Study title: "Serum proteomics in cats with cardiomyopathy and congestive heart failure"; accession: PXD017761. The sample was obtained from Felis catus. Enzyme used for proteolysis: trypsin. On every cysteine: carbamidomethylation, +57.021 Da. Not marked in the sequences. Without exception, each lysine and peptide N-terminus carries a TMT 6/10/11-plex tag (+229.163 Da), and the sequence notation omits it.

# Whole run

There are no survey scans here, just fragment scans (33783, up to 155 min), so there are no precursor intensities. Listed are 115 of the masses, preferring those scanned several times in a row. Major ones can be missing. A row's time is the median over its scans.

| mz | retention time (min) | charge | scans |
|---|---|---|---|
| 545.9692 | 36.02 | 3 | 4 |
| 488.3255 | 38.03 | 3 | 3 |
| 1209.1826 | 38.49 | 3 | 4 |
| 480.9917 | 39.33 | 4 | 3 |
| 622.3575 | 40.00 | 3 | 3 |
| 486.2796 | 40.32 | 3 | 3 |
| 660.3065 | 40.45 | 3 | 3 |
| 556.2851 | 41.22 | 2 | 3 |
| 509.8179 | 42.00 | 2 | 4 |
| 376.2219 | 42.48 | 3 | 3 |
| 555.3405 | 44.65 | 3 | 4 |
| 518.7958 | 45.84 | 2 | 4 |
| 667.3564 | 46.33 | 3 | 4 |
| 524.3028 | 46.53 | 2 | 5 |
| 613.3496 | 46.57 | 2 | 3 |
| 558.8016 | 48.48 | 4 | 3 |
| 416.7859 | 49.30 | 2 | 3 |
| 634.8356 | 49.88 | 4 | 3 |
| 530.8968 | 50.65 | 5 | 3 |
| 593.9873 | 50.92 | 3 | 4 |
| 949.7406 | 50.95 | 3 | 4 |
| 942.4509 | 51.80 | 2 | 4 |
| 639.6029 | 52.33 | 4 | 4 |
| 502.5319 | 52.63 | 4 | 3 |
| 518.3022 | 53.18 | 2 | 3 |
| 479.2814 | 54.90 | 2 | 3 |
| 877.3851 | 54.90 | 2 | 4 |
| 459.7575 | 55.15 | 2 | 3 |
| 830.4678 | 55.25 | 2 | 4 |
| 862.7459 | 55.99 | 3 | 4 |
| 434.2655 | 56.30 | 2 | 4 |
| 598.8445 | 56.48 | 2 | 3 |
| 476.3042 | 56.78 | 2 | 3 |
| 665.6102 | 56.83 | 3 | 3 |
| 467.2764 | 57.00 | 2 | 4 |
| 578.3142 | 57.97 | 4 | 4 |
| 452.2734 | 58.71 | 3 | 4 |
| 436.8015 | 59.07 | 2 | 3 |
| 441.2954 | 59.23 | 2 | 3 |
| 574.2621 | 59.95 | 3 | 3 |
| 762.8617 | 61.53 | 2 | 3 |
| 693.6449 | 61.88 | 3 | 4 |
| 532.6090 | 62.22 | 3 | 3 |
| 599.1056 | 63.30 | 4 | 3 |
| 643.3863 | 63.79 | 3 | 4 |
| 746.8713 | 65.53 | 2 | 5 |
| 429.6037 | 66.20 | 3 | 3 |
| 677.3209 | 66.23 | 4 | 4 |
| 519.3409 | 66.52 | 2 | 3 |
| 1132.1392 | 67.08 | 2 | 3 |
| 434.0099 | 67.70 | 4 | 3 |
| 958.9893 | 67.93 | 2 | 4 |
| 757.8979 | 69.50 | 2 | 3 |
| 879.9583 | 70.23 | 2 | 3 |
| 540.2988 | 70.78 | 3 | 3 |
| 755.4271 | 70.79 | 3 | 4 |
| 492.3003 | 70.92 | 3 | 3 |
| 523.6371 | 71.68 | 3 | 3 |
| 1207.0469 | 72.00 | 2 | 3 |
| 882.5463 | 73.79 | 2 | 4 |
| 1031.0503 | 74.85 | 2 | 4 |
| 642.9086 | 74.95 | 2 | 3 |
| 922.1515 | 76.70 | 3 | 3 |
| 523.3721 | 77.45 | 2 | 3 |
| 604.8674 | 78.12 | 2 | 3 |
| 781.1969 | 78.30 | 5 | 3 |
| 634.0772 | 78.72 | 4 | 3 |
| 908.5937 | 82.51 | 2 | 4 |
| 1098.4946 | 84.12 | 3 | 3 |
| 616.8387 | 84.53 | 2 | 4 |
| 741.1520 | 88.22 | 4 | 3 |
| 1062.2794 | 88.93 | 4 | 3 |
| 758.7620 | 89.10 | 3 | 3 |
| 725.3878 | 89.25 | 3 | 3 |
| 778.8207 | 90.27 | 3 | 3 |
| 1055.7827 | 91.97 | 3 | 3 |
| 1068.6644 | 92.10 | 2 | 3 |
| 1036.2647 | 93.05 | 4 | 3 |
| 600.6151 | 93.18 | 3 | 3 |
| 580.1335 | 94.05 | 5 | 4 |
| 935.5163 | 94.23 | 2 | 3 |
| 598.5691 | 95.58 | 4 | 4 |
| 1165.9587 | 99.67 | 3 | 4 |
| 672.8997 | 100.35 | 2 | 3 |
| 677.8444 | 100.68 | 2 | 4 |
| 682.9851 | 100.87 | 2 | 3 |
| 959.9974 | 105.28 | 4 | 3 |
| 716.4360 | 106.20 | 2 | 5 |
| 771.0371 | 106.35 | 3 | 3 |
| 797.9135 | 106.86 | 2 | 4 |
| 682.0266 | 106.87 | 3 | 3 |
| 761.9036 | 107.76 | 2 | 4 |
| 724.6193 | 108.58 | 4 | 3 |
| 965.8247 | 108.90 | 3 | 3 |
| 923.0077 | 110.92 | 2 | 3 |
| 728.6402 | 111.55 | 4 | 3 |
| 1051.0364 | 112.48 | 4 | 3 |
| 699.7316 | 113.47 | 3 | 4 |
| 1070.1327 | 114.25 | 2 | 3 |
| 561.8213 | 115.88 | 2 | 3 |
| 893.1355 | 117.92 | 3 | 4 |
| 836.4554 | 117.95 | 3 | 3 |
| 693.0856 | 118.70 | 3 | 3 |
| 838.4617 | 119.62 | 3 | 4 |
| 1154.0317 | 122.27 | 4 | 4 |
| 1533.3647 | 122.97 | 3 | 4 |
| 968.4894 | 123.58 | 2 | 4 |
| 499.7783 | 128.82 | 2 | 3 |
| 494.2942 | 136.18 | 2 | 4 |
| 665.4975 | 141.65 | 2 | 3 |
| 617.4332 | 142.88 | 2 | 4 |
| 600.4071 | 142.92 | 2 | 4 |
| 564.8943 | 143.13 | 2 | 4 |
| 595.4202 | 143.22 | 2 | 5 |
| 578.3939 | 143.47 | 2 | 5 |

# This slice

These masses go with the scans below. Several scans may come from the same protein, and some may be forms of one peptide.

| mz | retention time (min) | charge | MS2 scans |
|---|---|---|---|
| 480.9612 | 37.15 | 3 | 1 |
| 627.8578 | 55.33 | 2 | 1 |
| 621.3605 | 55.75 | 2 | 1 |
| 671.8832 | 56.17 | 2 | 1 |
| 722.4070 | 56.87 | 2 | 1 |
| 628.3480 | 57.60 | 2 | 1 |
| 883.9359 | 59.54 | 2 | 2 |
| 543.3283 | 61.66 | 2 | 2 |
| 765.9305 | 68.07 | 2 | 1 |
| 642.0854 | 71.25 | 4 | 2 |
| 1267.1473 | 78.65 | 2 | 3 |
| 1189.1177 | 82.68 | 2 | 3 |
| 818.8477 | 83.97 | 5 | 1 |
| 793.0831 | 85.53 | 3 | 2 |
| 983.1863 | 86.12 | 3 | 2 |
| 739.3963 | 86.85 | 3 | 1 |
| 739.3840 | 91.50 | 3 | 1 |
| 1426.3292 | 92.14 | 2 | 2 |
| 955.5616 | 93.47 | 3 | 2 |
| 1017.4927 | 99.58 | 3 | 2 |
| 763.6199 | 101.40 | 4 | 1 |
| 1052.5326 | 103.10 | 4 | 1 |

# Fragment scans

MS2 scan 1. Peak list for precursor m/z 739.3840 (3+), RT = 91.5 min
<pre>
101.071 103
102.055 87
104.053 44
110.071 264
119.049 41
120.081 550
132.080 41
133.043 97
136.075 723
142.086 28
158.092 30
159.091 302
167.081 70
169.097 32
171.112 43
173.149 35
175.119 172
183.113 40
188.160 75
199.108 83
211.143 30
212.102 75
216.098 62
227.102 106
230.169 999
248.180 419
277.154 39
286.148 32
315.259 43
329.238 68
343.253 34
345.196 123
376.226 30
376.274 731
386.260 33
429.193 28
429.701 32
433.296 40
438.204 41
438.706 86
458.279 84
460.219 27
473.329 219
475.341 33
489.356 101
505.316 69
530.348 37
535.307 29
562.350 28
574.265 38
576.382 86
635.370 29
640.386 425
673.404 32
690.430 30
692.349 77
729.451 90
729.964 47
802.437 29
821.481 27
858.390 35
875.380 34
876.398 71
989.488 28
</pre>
Identified fragments:
* 102.055 = immonium E
* 104.053 = immonium M
* 136.075 = immonium Y
* 230.169 = intact tag
* 345.196 = b(1)
* 376.274 = y(1)
* 460.219 = b(2)
* 489.356 = y(2)
* 576.382 = y(3)
* 673.404 = y(4)-NH3
* 690.430 = y(4)
* 821.481 = y(5)
* 875.380 = b(6)
Rank 1: DDAENTLYLQ[+0.9840]MNSLK picked at isotope +2 - moderate, 70% / DDAEN[+0.9840]TLYLQMNSLK picked at isotope +2 - very low, 10% / DDAENTLYLQMNSLK picked at isotope +3 - very low, 5%

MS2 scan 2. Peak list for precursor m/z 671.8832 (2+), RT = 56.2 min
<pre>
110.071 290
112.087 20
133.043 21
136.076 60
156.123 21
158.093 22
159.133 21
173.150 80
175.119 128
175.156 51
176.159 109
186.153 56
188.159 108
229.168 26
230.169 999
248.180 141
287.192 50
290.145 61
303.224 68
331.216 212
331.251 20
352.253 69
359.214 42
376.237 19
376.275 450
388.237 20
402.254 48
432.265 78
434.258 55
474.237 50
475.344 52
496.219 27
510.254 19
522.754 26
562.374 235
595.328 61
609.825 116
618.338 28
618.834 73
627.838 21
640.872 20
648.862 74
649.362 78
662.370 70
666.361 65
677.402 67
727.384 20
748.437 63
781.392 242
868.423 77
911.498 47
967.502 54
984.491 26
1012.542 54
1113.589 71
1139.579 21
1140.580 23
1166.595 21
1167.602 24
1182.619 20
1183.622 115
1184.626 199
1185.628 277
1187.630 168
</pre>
Identified fragments:
* 136.076 = immonium Y
* 230.169 = intact tag
* 303.224 = a(1)
* 331.216 = b(1)
* 376.275 = y(1)
* 432.265 = b(2)
* 475.344 = y(2)
* 562.374 = y(3)
* 595.328 = b(3)
* 666.361 = b(4)
* 677.402 = y(4)
* 748.437 = y(5)
* 781.392 = b(5)
* 868.423 = b(6)
* 911.498 = y(6)
* 967.502 = b(7)
* 1012.542 = y(7)
Rank 1: TTYADSVK - very high, 99%

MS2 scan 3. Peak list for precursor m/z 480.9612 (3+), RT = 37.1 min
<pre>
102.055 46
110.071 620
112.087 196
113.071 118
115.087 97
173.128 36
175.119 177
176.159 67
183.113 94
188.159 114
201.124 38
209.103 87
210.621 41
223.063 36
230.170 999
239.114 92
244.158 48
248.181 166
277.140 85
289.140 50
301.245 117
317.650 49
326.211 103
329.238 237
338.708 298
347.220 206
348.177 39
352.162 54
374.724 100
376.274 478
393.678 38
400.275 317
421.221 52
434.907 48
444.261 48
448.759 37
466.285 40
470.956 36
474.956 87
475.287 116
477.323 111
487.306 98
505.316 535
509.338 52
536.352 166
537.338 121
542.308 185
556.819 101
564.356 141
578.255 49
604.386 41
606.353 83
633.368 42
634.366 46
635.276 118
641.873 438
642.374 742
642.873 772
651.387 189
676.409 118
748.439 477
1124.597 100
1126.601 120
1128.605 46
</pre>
Identified fragments:
* 110.071 = immonium H
* 112.087 = immonium R-NH3
* 230.170 = intact tag
* 301.245 = a(1)
* 329.238 = b(1)
* 338.708 = b(4)-NH3(2+)
* 347.220 = b(4)(2+)
* 374.724 = y(5)(2+)
* 376.274 = y(1)
* 400.275 = b(2)
* 444.261 = y(6)-NH3(2+)
* 474.956 = prec-H2O(3+)
* 475.287 = prec-NH3(3+)
* 477.323 = y(2)
* 509.338 = a(3)
* 537.338 = b(3)
* 556.819 = y(8)(2+)
* 564.356 = y(3)
* 634.366 = y(4)-NH3
* 651.387 = y(4)
* 676.409 = b(4)-NH3
* 748.439 = y(5)
Rank 1: VAHRPSSTK - very high, 99%

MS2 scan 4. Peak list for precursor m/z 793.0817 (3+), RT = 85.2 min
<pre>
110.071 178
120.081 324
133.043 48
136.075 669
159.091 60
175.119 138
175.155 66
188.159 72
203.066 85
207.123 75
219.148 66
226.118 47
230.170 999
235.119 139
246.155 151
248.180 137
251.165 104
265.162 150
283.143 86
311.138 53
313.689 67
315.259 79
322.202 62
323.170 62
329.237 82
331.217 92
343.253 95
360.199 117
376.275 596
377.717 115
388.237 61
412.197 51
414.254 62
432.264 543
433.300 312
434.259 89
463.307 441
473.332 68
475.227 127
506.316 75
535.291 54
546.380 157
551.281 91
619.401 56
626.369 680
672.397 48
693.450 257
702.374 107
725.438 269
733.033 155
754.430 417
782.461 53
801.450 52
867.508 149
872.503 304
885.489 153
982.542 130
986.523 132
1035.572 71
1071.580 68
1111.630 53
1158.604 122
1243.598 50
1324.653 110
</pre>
Identified fragments:
* 120.081 = immonium F
* 136.075 = immonium Y
* 203.066 = internal DS
* 226.118 = internal PQ
* 230.170 = intact tag
* 283.143 = internal YF-CO
* 311.138 = internal YF
* 313.689 = y(3)(2+)
* 323.170 = internal PPQ
* 331.217 = b(1)
* 376.275 = y(1)
* 414.254 = b(2)-H2O
* 432.264 = b(2)
* 463.307 = y(2)
* 551.281 = internal PPQLD
* 626.369 = b(4)
* 725.438 = y(4)
* 754.430 = b(5)
* 867.508 = b(6)
* 872.503 = y(5)
* 982.542 = b(7)
* 1035.572 = y(6)
* 1324.653 = b(11)-H2O
Rank 1: TTPPQLDSDGTYFVYSK - very high, 99%
Likely co-fragmented peptide: VVGGCVANPHSWPWQVSLR, charge 3, m/z 793.42; its peaks: y(1) 175.119, b(5) 702.374, b(6) 801.450, y(7) 885.489, b(8) 986.523, y(9) 1158.604

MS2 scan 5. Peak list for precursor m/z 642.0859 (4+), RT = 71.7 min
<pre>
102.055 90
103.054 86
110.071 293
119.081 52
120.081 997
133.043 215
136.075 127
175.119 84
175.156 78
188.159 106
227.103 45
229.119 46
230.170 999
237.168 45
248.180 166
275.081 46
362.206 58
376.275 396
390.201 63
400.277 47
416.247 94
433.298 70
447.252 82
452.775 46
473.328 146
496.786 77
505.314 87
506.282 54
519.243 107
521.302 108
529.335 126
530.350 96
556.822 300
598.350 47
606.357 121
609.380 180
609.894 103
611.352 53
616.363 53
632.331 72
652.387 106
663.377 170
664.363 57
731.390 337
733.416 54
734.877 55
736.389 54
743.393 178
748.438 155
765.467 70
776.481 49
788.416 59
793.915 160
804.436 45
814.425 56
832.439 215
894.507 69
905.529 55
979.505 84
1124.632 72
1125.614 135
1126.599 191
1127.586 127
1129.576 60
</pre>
Relative to scan 3, the neutral mass is about 1124.45 Da heavier. The peaks in common include scan 3's y(1), y(5) and y(8)(2+).
Identified fragments:
* 110.071 = immonium H
* 120.081 = immonium F
* 133.043 = immonium C(cam)
* 230.170 = intact tag
* 275.081 = internal CN
* 376.275 = y(1)
* 416.247 = b(1)
* 452.775 = y(6)(2+)
* 521.302 = y(7)(2+)
* 529.335 = b(2)
* 556.822 = y(8)(2+)
* 598.350 = b(3)-H2O
* 606.357 = y(9)(2+)
* 616.363 = b(3)
* 663.377 = y(10)(2+)
* 731.390 = b(4)
* 734.877 = y(11)-NH3(2+)
* 743.393 = y(11)(2+)
* 748.438 = y(5)
* 793.915 = y(12)(2+)
* 814.425 = b(5)-H2O
* 832.439 = b(5)
* 979.505 = b(6)
Rank 1: WLSDTFTCNVAHRPSSTK - very high, 99%

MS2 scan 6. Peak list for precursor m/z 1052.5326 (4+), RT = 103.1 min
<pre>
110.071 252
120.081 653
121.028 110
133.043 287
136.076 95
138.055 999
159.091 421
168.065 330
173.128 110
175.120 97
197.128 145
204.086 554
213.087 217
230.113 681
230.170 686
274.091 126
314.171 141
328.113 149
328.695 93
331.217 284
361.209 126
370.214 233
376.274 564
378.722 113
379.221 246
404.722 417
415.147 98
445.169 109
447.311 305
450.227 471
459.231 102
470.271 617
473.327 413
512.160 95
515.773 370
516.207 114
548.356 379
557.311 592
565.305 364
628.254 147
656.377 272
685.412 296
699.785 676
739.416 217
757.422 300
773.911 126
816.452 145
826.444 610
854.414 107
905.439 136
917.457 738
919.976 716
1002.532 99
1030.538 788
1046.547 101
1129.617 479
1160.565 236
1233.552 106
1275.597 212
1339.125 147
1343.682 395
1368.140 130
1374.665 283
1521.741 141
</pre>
Identified fragments:
* 110.071 = immonium H
* 120.081 = immonium F
* 133.043 = immonium C(cam)
* 159.091 = immonium W
* 230.170 = intact tag
* 331.217 = b(1)
* 376.274 = y(1)
* 447.311 = y(2)
* 548.356 = y(3)
* 557.311 = b(3)
* 656.377 = b(4)
* 685.412 = y(4)
* 739.416 = b(5)-H2O
* 757.422 = b(5)
* 816.452 = y(5)
* 854.414 = y(12)(2+)
* 917.457 = b(6)
* 1030.538 = b(7)
* 1046.547 = y(7)
* 1129.617 = b(8)
* 1160.565 = y(8)
* 1275.597 = y(9)
* 1343.682 = b(10)
* 1374.665 = y(10)
* 1521.741 = y(11)
Rank 1: TPEVTCLVVDLGP[+15.9949]DDSNVQITWFVDNTEMHTAK picked at isotope +1 - moderate, 70% / TPEVTCLVVDLGPDDSNVQITW[+15.9949]FVDNTEMHTAK picked at isotope +1 - very low, 15%

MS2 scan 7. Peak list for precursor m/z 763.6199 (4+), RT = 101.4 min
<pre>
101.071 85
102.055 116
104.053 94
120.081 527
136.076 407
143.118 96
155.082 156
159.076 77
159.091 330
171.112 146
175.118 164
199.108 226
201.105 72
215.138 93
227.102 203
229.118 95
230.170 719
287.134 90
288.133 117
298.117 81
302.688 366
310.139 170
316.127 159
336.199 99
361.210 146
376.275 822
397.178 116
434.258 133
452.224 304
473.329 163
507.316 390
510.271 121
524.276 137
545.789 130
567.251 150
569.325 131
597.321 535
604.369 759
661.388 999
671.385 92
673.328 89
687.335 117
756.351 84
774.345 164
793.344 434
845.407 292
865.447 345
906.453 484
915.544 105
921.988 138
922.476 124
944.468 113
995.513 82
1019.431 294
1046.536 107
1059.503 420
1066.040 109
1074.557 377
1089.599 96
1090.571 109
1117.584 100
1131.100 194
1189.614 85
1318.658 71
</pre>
Identified fragments:
* 101.071 = immonium Q
* 102.055 = immonium E
* 120.081 = immonium F
* 136.076 = immonium Y
* 159.091 = immonium W
* 175.118 = y(1)
* 230.170 = intact tag
* 287.134 = internal TGQ
* 310.139 = internal PPD
* 397.178 = y(6)(2+)
* 434.258 = b(2)
* 452.224 = y(3)
* 567.251 = y(4)
* 569.325 = a(3)
* 597.321 = b(3)
* 774.345 = y(13)(2+)
* 793.344 = y(6)
* 906.453 = b(6)
* 1019.431 = y(8)
* 1090.571 = b(8)
Rank 1: GFYPPDIAVEWEITGQPEPEN[+0.9840]NYR - high, 90%

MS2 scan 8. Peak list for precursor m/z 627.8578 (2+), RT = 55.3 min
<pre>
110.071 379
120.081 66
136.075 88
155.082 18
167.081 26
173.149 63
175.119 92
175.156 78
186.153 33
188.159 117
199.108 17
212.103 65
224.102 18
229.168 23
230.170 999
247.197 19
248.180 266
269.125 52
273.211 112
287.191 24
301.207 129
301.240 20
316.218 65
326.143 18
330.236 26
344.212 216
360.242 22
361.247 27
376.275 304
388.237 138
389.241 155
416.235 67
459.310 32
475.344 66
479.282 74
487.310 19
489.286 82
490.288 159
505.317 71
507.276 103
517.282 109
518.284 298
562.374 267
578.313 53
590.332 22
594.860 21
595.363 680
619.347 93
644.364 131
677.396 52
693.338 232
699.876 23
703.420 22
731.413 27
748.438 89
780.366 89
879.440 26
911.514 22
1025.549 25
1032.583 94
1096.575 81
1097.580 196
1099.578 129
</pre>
Identified fragments:
* 136.075 = immonium Y
* 230.170 = intact tag
* 316.218 = a(1)
* 344.212 = b(1)
* 376.275 = y(1)
* 475.344 = y(2)
* 479.282 = a(2)
* 507.276 = b(2)
* 562.374 = y(3)
* 578.313 = b(3)
* 619.347 = prec-NH3(2+)
* 677.396 = y(4)
* 693.338 = b(4)
* 731.413 = y(5)-NH3
* 748.438 = y(5)
* 780.366 = b(5)
* 879.440 = b(6)
Rank 1: NYADSVK - very high, 99%

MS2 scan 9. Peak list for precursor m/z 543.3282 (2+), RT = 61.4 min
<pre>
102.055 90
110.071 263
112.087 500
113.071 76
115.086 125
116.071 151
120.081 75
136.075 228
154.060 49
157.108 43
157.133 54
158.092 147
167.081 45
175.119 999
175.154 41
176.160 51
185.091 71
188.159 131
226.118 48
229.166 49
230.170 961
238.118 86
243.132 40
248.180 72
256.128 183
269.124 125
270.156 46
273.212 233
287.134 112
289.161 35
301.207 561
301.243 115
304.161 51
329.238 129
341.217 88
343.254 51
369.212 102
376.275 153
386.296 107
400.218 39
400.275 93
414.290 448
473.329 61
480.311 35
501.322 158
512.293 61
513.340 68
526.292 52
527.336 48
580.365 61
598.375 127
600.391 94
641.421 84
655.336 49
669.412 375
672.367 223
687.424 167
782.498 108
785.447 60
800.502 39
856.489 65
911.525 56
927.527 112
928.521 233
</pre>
Identified fragments:
* 102.055 = immonium E
* 112.087 = immonium R-NH3
* 157.108 = y(1)-H2O
* 158.092 = y(1)-NH3
* 175.119 = y(1)
* 230.170 = intact tag
* 238.118 = internal PSA-H2O
* 256.128 = internal PSA
* 273.212 = a(1)
* 287.134 = y(2)-NH3
* 301.207 = b(1)
* 304.161 = y(2)
* 369.212 = internal LPSA
* 386.296 = a(2)
* 400.218 = y(3)-NH3
* 414.290 = b(2)
* 580.365 = b(4)-H2O
* 598.375 = b(4)
* 641.421 = a(5)
* 655.336 = y(6)-NH3
* 669.412 = b(5)
* 672.367 = y(6)
* 782.498 = b(6)
* 785.447 = y(7)
Rank 1: ALPSAIER - very high, 99%

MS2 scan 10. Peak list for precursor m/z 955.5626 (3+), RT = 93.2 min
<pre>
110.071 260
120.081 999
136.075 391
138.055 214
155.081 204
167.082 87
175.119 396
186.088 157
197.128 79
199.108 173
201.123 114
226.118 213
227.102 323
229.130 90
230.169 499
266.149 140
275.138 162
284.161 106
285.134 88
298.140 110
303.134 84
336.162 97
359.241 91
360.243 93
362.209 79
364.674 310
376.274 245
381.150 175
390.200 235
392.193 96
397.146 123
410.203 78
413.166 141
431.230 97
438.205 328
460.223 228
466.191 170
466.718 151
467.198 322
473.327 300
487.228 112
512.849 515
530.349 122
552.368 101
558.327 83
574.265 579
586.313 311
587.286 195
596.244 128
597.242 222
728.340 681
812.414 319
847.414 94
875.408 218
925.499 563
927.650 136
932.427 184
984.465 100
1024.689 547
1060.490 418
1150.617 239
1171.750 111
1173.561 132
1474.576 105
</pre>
Identified fragments:
* 120.081 = immonium F
* 226.118 = internal PGA
* 230.169 = intact tag
* 266.149 = internal PSV-H2O
* 284.161 = internal PSV
* 362.209 = a(1)
* 376.274 = y(1)
* 390.200 = b(1)
* 410.203 = internal PGAPS
* 431.230 = internal PSVF
* 473.327 = y(2)
* 512.849 = y(5)(2+)
* 552.368 = internal PPK
* 558.327 = a(3)
* 812.414 = b(5)
* 925.499 = b(6)
* 1024.689 = y(5)
* 1150.617 = b(9)
* 1171.750 = y(6)
Rank 1: CPVPEIPGAPSVFIFPPKPK - very high, 99%

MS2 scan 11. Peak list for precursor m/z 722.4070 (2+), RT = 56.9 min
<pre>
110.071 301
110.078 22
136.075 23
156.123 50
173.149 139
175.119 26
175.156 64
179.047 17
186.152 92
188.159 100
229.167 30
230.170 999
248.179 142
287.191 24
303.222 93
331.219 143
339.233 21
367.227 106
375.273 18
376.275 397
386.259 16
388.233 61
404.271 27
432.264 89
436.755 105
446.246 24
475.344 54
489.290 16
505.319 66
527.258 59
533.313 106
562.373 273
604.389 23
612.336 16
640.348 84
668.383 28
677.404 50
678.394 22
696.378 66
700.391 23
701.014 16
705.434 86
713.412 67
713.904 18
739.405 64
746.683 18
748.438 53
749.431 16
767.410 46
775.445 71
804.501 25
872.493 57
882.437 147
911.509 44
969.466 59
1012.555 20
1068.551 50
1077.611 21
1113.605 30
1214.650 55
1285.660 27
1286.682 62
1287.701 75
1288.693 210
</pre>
Relative to scan 2, the neutral mass is about 101.05 Da heavier. Shared peaks include scan 2's b(2), y(1), y(2), y(3), y(4), y(5), y(6) and y(7). Shifted by that mass: scan 2's b(3) to 696.378 (b(4) here), b(4) to 767.410 (b(5) here), b(5) to 882.437 (b(6) here), b(6) to 969.466 (b(7) here), b(7) to 1068.551 (b(8) here).
Identified fragments:
* 136.075 = immonium Y
* 230.170 = intact tag
* 303.222 = a(1)
* 331.219 = b(1)
* 376.275 = y(1)
* 404.271 = a(2)
* 432.264 = b(2)
* 475.344 = y(2)
* 505.319 = a(3)
* 533.313 = b(3)
* 562.373 = y(3)
* 668.383 = a(4)
* 677.404 = y(4)
* 696.378 = b(4)
* 713.412 = prec-H2O(2+)
* 713.904 = prec-NH3(2+)
* 748.438 = y(5)
* 767.410 = b(5)
* 882.437 = b(6)
* 911.509 = y(6)
* 969.466 = b(7)
* 1012.555 = y(7)
* 1068.551 = b(8)
* 1113.605 = y(8)
Rank 1: TTTYADSVK - very high, 99%

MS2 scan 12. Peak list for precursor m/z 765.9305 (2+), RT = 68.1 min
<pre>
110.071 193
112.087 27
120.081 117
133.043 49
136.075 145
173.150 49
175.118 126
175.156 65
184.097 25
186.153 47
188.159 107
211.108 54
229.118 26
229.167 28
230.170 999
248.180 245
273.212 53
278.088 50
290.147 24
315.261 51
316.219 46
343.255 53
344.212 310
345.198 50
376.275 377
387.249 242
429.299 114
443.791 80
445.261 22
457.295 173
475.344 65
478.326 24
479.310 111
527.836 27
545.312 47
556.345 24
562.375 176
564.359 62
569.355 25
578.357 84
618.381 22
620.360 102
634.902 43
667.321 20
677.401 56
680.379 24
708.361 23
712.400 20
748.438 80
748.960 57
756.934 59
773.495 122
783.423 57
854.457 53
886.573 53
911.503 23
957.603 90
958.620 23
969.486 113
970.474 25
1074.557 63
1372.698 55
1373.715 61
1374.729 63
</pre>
Identified fragments:
* 136.075 = immonium Y
* 230.170 = intact tag
* 316.219 = a(1)
* 344.212 = b(1)
* 376.275 = y(1)
* 429.299 = a(2)
* 457.295 = b(2)
* 475.344 = y(2)
* 562.375 = y(3)
* 620.360 = b(3)
* 677.401 = y(4)
* 748.438 = y(5)
* 783.423 = b(4)
* 854.457 = b(5)
* 911.503 = y(6)
* 969.486 = b(6)
* 1074.557 = y(7)
Rank 1: NIYYADSVK - very high, 99%

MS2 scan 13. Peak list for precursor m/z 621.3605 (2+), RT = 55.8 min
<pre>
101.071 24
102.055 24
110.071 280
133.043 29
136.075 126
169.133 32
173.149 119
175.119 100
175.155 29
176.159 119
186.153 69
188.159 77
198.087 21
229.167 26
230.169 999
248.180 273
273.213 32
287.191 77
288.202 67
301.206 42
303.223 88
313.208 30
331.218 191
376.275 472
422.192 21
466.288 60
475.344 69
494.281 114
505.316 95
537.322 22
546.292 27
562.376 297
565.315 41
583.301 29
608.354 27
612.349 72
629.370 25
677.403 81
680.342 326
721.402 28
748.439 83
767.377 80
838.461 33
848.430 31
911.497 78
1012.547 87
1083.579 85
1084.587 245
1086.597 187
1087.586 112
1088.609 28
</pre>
Against scan 2, this peptide measures about 101.05 Da lighter. Shared peaks include that scan's b(1), y(1), y(2), y(3), y(4), y(5) and y(6). Shifted by that mass: that scan's b(3) to 494.281 (b(2) here), b(4) to 565.315 (b(3) here), b(5) to 680.342 (b(4) here), b(6) to 767.377 (b(5) here).
Identified fragments:
* 136.075 = immonium Y
* 230.169 = intact tag
* 303.223 = a(1)
* 331.218 = b(1)
* 376.275 = y(1)
* 466.288 = a(2)
* 475.344 = y(2)
* 494.281 = b(2)
* 537.322 = a(3)
* 562.376 = y(3)
* 565.315 = b(3)
* 612.349 = prec-H2O(2+)
* 677.403 = y(4)
* 680.342 = b(4)
* 748.439 = y(5)
* 767.377 = b(5)
* 848.430 = b(6)-H2O
* 911.497 = y(6)
Rank 1: TYADSVK - very high, 99%

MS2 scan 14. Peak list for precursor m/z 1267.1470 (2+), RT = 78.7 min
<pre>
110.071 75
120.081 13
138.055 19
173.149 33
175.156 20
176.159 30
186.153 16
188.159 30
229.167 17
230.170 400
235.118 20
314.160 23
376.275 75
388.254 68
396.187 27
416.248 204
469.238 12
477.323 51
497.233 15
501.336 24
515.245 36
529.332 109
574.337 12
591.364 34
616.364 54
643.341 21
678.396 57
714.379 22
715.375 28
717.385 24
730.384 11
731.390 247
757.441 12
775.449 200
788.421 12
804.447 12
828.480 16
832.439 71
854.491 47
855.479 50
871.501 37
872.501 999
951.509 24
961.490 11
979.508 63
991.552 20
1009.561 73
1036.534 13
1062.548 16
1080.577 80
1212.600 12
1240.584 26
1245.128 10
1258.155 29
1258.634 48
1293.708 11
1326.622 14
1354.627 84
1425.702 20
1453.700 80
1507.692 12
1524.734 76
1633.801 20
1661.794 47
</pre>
Identified fragments:
* 110.071 = immonium H
* 120.081 = immonium F
* 230.170 = intact tag
* 235.118 = internal HP
* 376.275 = y(1)
* 388.254 = a(1)
* 396.187 = internal PPSN
* 416.248 = b(1)
* 477.323 = y(2)
* 497.233 = internal PPSNT
* 501.336 = a(2)
* 529.332 = b(2)
* 574.337 = y(3)-NH3
* 591.364 = y(3)
* 616.364 = b(3)
* 678.396 = y(4)
* 731.390 = b(4)
* 757.441 = y(5)-H2O
* 775.449 = y(5)
* 804.447 = a(5)
* 832.439 = b(5)
* 854.491 = y(6)-H2O
* 855.479 = y(6)-NH3
* 872.501 = y(6)
* 951.509 = a(6)
* 961.490 = b(6)-H2O
* 979.508 = b(6)
* 991.552 = y(7)-H2O
* 1009.561 = y(7)
* 1062.548 = b(7)-H2O
* 1240.584 = b(8)
* 1258.634 = prec-NH3(2+)
* 1293.708 = y(10)
* 1354.627 = b(9)
* 1425.702 = a(10)
* 1453.700 = b(10)
* 1507.692 = b(11)-NH3
* 1524.734 = b(11)
* 1633.801 = a(12)
* 1661.794 = b(12)
Rank 1: WLSDTFTCNVAHPPSNTK - very high, 99%

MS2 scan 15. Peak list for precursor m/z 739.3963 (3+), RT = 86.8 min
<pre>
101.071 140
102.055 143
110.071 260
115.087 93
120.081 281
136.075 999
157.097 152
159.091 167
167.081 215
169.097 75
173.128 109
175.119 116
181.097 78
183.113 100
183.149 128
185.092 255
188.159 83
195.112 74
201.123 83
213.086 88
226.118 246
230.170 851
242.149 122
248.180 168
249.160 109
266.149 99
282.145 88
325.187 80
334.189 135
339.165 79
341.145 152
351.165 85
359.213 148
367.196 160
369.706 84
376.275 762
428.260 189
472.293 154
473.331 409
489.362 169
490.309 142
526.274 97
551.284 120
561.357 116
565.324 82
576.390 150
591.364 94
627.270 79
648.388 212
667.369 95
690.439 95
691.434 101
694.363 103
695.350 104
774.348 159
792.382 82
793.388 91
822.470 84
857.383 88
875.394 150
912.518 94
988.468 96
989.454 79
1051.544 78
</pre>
Identified fragments:
* 101.071 = immonium Q
* 102.055 = immonium E
* 136.075 = immonium Y
* 230.170 = intact tag
* 376.275 = y(1)
* 489.362 = y(2)
* 576.390 = y(3)
* 690.439 = y(4)
* 774.348 = b(5)
* 857.383 = b(6)-H2O
* 875.394 = b(6)
* 988.468 = b(7)
Rank 1: DDAENTLYLQMNSLK picked at isotope +3 - high, 85% / none of these - very low, 15%

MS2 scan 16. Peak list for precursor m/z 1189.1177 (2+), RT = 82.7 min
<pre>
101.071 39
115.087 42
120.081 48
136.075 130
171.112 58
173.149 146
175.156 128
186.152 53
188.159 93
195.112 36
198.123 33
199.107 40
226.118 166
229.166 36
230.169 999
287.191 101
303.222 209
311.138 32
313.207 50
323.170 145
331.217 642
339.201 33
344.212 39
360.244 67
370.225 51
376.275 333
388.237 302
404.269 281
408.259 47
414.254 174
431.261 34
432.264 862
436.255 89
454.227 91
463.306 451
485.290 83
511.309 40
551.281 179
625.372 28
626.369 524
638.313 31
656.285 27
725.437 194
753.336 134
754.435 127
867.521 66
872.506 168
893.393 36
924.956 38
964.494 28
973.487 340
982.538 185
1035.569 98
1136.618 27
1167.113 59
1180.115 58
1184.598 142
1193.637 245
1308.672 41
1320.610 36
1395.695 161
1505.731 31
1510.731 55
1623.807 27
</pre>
Same neutral mass as scan 4, in a different charge state, but 3 min earlier. Shared peaks include scan 4's b(2), b(4), b(7), y(1), y(2), y(4), y(5) and y(6).
Identified fragments:
* 101.071 = immonium Q
* 120.081 = immonium F
* 136.075 = immonium Y
* 171.112 = internal TP-CO
* 195.112 = internal PP
* 198.123 = internal PQ-CO
* 199.107 = internal TP
* 226.118 = internal PQ
* 230.169 = intact tag
* 303.222 = a(1)
* 311.138 = internal YF
* 323.170 = internal PPQ
* 331.217 = b(1)
* 339.201 = internal PQL
* 376.275 = y(1)
* 404.269 = a(2)
* 414.254 = b(2)-H2O
* 432.264 = b(2)
* 436.255 = internal PPQL
* 454.227 = internal PQLD
* 463.306 = y(2)
* 511.309 = b(3)-H2O
* 551.281 = internal PPQLD
* 626.369 = b(4)
* 638.313 = internal PPQLDS
* 656.285 = internal PQLDSD
* 725.437 = y(4)
* 872.506 = y(5)
* 924.956 = y(14)(2+)
* 973.487 = y(15)(2+)
* 982.538 = b(7)
* 1035.569 = y(6)
* 1136.618 = y(7)
* 1180.115 = prec-H2O(2+)
* 1184.598 = b(9)
* 1193.637 = y(8)
* 1308.672 = y(9)
* 1395.695 = y(10)
* 1505.731 = b(12)
* 1510.731 = y(11)
* 1623.807 = y(12)
Rank 1: TTPPQLDSDGTYFVYSK - very high, 99%

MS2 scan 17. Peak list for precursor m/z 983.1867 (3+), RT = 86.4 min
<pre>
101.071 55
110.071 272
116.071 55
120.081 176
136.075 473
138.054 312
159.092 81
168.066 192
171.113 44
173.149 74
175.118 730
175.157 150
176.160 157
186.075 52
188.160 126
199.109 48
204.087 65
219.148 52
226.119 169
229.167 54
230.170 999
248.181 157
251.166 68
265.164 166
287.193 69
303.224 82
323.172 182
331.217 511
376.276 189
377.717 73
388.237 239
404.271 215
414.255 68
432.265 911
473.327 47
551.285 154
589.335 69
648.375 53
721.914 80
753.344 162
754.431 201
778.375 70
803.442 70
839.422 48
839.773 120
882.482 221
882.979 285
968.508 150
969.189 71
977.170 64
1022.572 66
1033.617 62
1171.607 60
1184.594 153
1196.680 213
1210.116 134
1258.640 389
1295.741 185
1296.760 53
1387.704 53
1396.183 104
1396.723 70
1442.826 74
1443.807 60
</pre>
Relative to scan 4, this peptide measures about 570.32 Da heavier. Recurring here: that scan's b(1), b(2) and b(5). Moved by the same mass: that scan's y(2) to 1033.617 (y(7) here), y(4) to 1295.741 (y(9) here), y(5) to 1442.826 (y(10) here).
Identified fragments:
* 101.071 = immonium Q
* 120.081 = immonium F
* 136.075 = immonium Y
* 171.113 = internal TP-CO
* 175.118 = y(1)
* 199.109 = internal TP
* 226.119 = internal PQ
* 230.170 = intact tag
* 303.224 = a(1)
* 323.172 = internal PPQ
* 331.217 = b(1)
* 404.271 = a(2)
* 414.255 = b(2)-H2O
* 432.265 = b(2)
* 551.285 = internal PPQLD
* 589.335 = y(5)
* 648.375 = y(9)(2+)
* 721.914 = y(10)(2+)
* 754.431 = b(5)
* 803.442 = y(11)(2+)
* 882.482 = y(13)(2+)
* 882.979 = y(13)(2+) 13C
* 977.170 = prec-H2O(3+)
* 1033.617 = y(7)
* 1171.607 = b(17)-NH3(2+)
* 1184.594 = b(9)
* 1196.680 = y(8)
* 1210.116 = y(19)(2+)
* 1258.640 = y(20)(2+)
* 1295.741 = y(9)
* 1442.826 = y(10)
Rank 1: TTPPQLDSDGTYFVYSKLSVDR - very high, 99%

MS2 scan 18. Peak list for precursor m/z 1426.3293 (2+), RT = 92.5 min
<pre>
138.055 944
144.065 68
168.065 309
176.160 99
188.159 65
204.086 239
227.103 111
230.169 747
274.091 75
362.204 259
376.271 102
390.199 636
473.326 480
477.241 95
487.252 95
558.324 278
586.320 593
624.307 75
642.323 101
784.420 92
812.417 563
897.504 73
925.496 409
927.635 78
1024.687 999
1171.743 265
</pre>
Identified fragments:
* 227.103 = internal PE
* 230.169 = intact tag
* 362.204 = a(1)
* 376.271 = y(1)
* 390.199 = b(1)
* 473.326 = y(2)
* 487.252 = b(2)
* 558.324 = a(3)
* 586.320 = b(3)
* 784.420 = a(5)
* 812.417 = b(5)
* 897.504 = a(6)
* 925.496 = b(6)
* 927.635 = y(4)
* 1024.687 = y(5)
* 1171.743 = y(6)
Rank 1: CPVPEIPGGPSVFIFPPKPK picked at isotope +1 - very high, 99%

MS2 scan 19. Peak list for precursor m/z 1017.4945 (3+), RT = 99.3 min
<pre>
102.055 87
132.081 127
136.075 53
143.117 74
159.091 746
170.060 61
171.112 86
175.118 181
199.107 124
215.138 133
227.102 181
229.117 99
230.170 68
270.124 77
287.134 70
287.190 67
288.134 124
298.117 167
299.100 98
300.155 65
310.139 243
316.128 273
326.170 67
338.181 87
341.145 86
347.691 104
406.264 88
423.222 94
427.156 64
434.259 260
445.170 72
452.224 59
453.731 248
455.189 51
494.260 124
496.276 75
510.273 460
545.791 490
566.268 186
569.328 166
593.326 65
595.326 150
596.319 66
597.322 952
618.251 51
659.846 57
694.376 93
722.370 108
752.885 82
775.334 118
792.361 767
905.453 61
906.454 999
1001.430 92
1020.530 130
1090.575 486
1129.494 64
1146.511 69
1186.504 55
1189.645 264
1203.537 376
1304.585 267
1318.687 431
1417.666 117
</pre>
Compared with scan 7, this peptide measures about 0.99 Da lighter. Recurring here: that scan's b(2), b(3), b(6), b(8), y(1) and y(3). Shifted by that mass: that scan's y(4) to 566.268, y(6) to 792.361.
Identified fragments:
* 102.055 = immonium E
* 136.075 = immonium Y
* 143.117 = internal AV-CO
* 159.091 = immonium W
* 171.112 = internal AV
* 175.118 = y(1)
* 199.107 = internal PE-CO
* 215.138 = internal IT
* 227.102 = internal PE
* 229.117 = internal DI
* 230.170 = intact tag
* 287.134 = internal TGQ
* 287.190 = b(1)
* 288.134 = internal EW-CO
* 298.117 = internal EW-H2O
* 300.155 = internal DIA
* 310.139 = internal PPD
* 316.128 = internal EW
* 326.170 = internal PDI
* 338.181 = y(2)
* 341.145 = internal PEN
* 406.264 = a(2)
* 423.222 = internal PPDI
* 434.259 = b(2)
* 445.170 = internal EWE
* 452.224 = y(3)
* 455.189 = internal PENN
* 494.260 = internal PPDIA
* 496.276 = internal PDIAV
* 566.268 = y(4)
* 569.328 = a(3)
* 593.326 = internal PPDIAV
* 597.322 = b(3)
* 618.251 = internal PENNY
* 694.376 = b(4)
* 775.334 = y(6)-NH3
* 792.361 = y(6)
* 906.454 = b(6)
* 1001.430 = y(8)-NH3
* 1090.575 = b(8)
* 1129.494 = y(9)-NH3
* 1146.511 = y(9)
* 1186.504 = y(10)-NH3
* 1189.645 = b(9)
* 1203.537 = y(10)
* 1304.585 = y(11)
* 1318.687 = b(10)
* 1417.666 = y(12)
Rank 1: GFYPPDIAVEWEITGQPEPENNYR - very high, 99%

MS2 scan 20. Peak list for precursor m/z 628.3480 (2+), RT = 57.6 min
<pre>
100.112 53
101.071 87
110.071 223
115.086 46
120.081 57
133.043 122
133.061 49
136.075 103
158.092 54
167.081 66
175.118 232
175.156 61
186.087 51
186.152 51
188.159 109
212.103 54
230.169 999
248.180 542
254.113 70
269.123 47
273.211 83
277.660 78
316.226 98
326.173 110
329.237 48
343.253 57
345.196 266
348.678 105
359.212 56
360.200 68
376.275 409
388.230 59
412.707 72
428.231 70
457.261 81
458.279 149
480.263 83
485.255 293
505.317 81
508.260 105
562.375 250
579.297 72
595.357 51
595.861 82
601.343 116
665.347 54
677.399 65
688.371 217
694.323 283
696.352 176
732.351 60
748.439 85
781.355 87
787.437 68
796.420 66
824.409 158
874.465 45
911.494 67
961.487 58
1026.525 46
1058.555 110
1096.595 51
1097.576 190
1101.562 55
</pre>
Identified fragments:
* 136.075 = immonium Y
* 230.169 = intact tag
* 345.196 = b(1)
* 376.275 = y(1)
* 480.263 = a(2)
* 508.260 = b(2)
* 562.375 = y(3)
* 579.297 = b(3)
* 677.399 = y(4)
* 694.323 = b(4)
* 748.439 = y(5)
* 781.355 = b(5)
* 911.494 = y(6)
Rank 1: DYADSVK - very high, 99%

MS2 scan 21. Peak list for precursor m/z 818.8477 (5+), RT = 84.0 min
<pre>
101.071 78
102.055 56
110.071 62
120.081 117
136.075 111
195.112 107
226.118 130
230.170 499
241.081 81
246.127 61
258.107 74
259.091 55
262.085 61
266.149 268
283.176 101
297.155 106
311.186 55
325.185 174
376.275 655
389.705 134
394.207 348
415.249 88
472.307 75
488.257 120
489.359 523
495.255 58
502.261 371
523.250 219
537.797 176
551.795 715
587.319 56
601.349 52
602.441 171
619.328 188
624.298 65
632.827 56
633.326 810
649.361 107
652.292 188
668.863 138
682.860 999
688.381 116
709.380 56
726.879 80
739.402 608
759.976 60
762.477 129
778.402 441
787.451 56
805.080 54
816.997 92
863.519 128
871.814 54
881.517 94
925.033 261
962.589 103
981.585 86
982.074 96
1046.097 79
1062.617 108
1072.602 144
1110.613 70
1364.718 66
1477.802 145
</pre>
Identified fragments:
* 101.071 = immonium Q
* 102.055 = immonium E
* 110.071 = immonium H
* 136.075 = immonium Y
* 195.112 = internal PP
* 226.118 = internal QP
* 230.170 = intact tag
* 241.081 = internal EE-H2O
* 258.107 = internal QE
* 259.091 = internal EE
* 262.085 = internal TC
* 325.185 = b(4)(2+)
* 376.275 = y(1)
* 389.705 = b(5)(2+)
* 415.249 = b(2)
* 489.359 = y(2)
* 502.261 = b(7)(2+)
* 551.795 = b(8)(2+)
* 587.319 = internal PQVYV
* 602.441 = y(3)
* 633.326 = b(9)(2+)
* 649.361 = b(4)
* 682.860 = b(10)(2+)
* 739.402 = b(11)(2+)
* 762.477 = y(4)
* 778.402 = b(5)
* 863.519 = y(5)
* 871.814 = y(19)(3+)
* 962.589 = y(6)
* 1364.718 = b(10)
* 1477.802 = b(11)
Rank 1: GQPHEPQVYVLPPTQEELSEN[-17.0265]KVSVTCLIK - low, 45% / GQPHEPQVYVLPPTQ[-17.0265]EELSENKVSVTCLIK - very low, 25% / none of these - very low, 30%

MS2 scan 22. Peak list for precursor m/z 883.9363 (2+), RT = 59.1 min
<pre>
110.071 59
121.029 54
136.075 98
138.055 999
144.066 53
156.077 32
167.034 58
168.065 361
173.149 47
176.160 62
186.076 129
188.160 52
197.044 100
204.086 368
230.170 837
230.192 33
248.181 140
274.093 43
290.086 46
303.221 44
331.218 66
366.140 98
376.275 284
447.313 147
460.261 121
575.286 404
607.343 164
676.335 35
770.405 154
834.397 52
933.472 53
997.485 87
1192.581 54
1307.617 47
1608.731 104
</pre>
Identified fragments:
* 136.075 = immonium Y
* 230.170 = intact tag
* 303.221 = a(1)
* 331.218 = b(1)
* 376.275 = y(1)
* 447.313 = y(2)
* 460.261 = b(2)
* 575.286 = b(3)
* 607.343 = y(3)
* 676.335 = b(4)
* 770.405 = y(4)
* 834.397 = b(6)
* 933.472 = y(5)
* 1192.581 = y(8)
* 1307.617 = y(9)
Rank 1: TEDTGTYYCAK - very high, 99%

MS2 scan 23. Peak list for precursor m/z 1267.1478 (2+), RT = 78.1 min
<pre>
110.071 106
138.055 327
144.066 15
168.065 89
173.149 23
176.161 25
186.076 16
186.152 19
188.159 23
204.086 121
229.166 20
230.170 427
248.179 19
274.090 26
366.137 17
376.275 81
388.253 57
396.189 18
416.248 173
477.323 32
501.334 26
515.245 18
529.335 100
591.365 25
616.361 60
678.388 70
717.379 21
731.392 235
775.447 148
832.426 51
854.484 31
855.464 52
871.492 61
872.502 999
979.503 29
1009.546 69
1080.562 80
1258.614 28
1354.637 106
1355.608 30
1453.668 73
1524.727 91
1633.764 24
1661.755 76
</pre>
Same precursor as scan 14. The peaks in common include that scan's b(11), y(1), y(2), y(3), y(4), y(5), y(6) and y(7).
Identified fragments:
* 110.071 = immonium H
* 230.170 = intact tag
* 376.275 = y(1)
* 388.253 = a(1)
* 396.189 = internal PPSN
* 416.248 = b(1)
* 477.323 = y(2)
* 501.334 = a(2)
* 529.335 = b(2)
* 591.365 = y(3)
* 616.361 = b(3)
* 678.388 = y(4)
* 731.392 = b(4)
* 775.447 = y(5)
* 832.426 = b(5)
* 854.484 = y(6)-H2O
* 855.464 = y(6)-NH3
* 872.502 = y(6)
* 979.503 = b(6)
* 1009.546 = y(7)
* 1080.562 = b(7)
* 1258.614 = prec-NH3(2+)
* 1354.637 = b(9)
* 1524.727 = b(11)
Rank 1: WLSDTFTCNVAHPPSNTK - very high, 99%

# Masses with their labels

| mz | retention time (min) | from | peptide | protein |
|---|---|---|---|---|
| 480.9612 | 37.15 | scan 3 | VAHRPSSTK | a variant or close relative of Ig-like domain-containing protein (A0ABI7Y1J8) |
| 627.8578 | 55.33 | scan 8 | NYADSVK | a variant or close relative of Ig-like domain-containing protein (A0ABI7Y1J8) |
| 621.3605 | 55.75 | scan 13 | TYADSVK | a variant or close relative of Ig-like domain-containing protein (A0ABI7Y1J8) |
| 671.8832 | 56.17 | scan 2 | TTYADSVK | a variant or close relative of Ig-like domain-containing protein (A0ABI7Y1J8) |
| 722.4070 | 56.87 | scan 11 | TTTYADSVK | a variant or close relative of Ig-like domain-containing protein (A0ABI7Y1J8) |
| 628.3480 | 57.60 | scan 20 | DYADSVK | a variant or close relative of Ig-like domain-containing protein (A0ABI7Y1J8) |
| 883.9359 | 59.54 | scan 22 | TEDTGTYYCAK | a variant or close relative of Ig-like domain-containing protein (A0ABI7Y1J8) |
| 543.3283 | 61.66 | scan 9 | ALPSAIER | a variant or close relative of Ig-like domain-containing protein (A0ABI7Y1J8) |
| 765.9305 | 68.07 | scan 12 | NIYYADSVK | a variant or close relative of Ig-like domain-containing protein (A0ABI7Y1J8) |
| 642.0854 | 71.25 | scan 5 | WLSDTFTCNVAHRPSSTK | a variant or close relative of Ig-like domain-containing protein (A0ABI7Y1J8) |
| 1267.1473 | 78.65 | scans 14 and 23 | WLSDTFTCNVAHPPSNTK | a variant or close relative of Ig-like domain-containing protein (A0ABI7Y1J8) |
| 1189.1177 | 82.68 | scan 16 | TTPPQLDSDGTYFVYSK | a variant or close relative of Ig-like domain-containing protein (A0ABI7Y1J8) |
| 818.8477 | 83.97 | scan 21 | GQPHEPQVYVLPPTQEELSEN[-17.0265]KVSVTCLIK (only a guess) | a variant or close relative of Ig-like domain-containing protein (A0ABI7Y1J8), if the peptide is right |
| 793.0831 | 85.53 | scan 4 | TTPPQLDSDGTYFVYSK | a variant or close relative of Ig-like domain-containing protein (A0ABI7Y1J8) |
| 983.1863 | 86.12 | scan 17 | TTPPQLDSDGTYFVYSKLSVDR | a variant or close relative of Ig-like domain-containing protein (A0ABI7Y1J8) |
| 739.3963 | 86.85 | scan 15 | DDAENTLYLQMNSLK picked at isotope +3 | a variant or close relative of Ig-like domain-containing protein (A0ABI7Y1J8) |
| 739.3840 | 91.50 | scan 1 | DDAENTLYLQ[+0.9840]MNSLK picked at isotope +2 (uncertain) | a variant or close relative of Ig-like domain-containing protein (A0ABI7Y1J8) |
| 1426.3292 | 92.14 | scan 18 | CPVPEIPGGPSVFIFPPKPK picked at isotope +1 | a variant or close relative of Ig-like domain-containing protein (A0ABI7Y1J8) |
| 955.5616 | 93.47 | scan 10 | CPVPEIPGAPSVFIFPPKPK | a variant or close relative of Ig-like domain-containing protein (A0ABI7Y1J8) |
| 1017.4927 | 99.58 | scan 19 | GFYPPDIAVEWEITGQPEPENNYR | a variant or close relative of Ig-like domain-containing protein (A0ABI7Y1J8) |
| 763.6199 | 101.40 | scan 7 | GFYPPDIAVEWEITGQPEPEN[+0.9840]NYR | a variant or close relative of Ig-like domain-containing protein (A0ABI7Y1J8) |
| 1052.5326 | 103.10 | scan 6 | TPEVTCLVVDLGP[+15.9949]DDSNVQITWFVDNTEMHTAK picked at isotope +1 (site uncertain) | a variant or close relative of Ig-like domain-containing protein (A0ABI7Y1J8) |

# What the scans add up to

- Scans 1, 2, 3, 4, 5, 6, 7, 8, 9, 10, 11, 12, 13, 14, 15, 16, 17, 18, 19, 20, 22 and 23: 18 peptides of Ig-like domain-containing protein (A0ABI7Y1J8) or of its close relatives. Scan 21 may belong here too.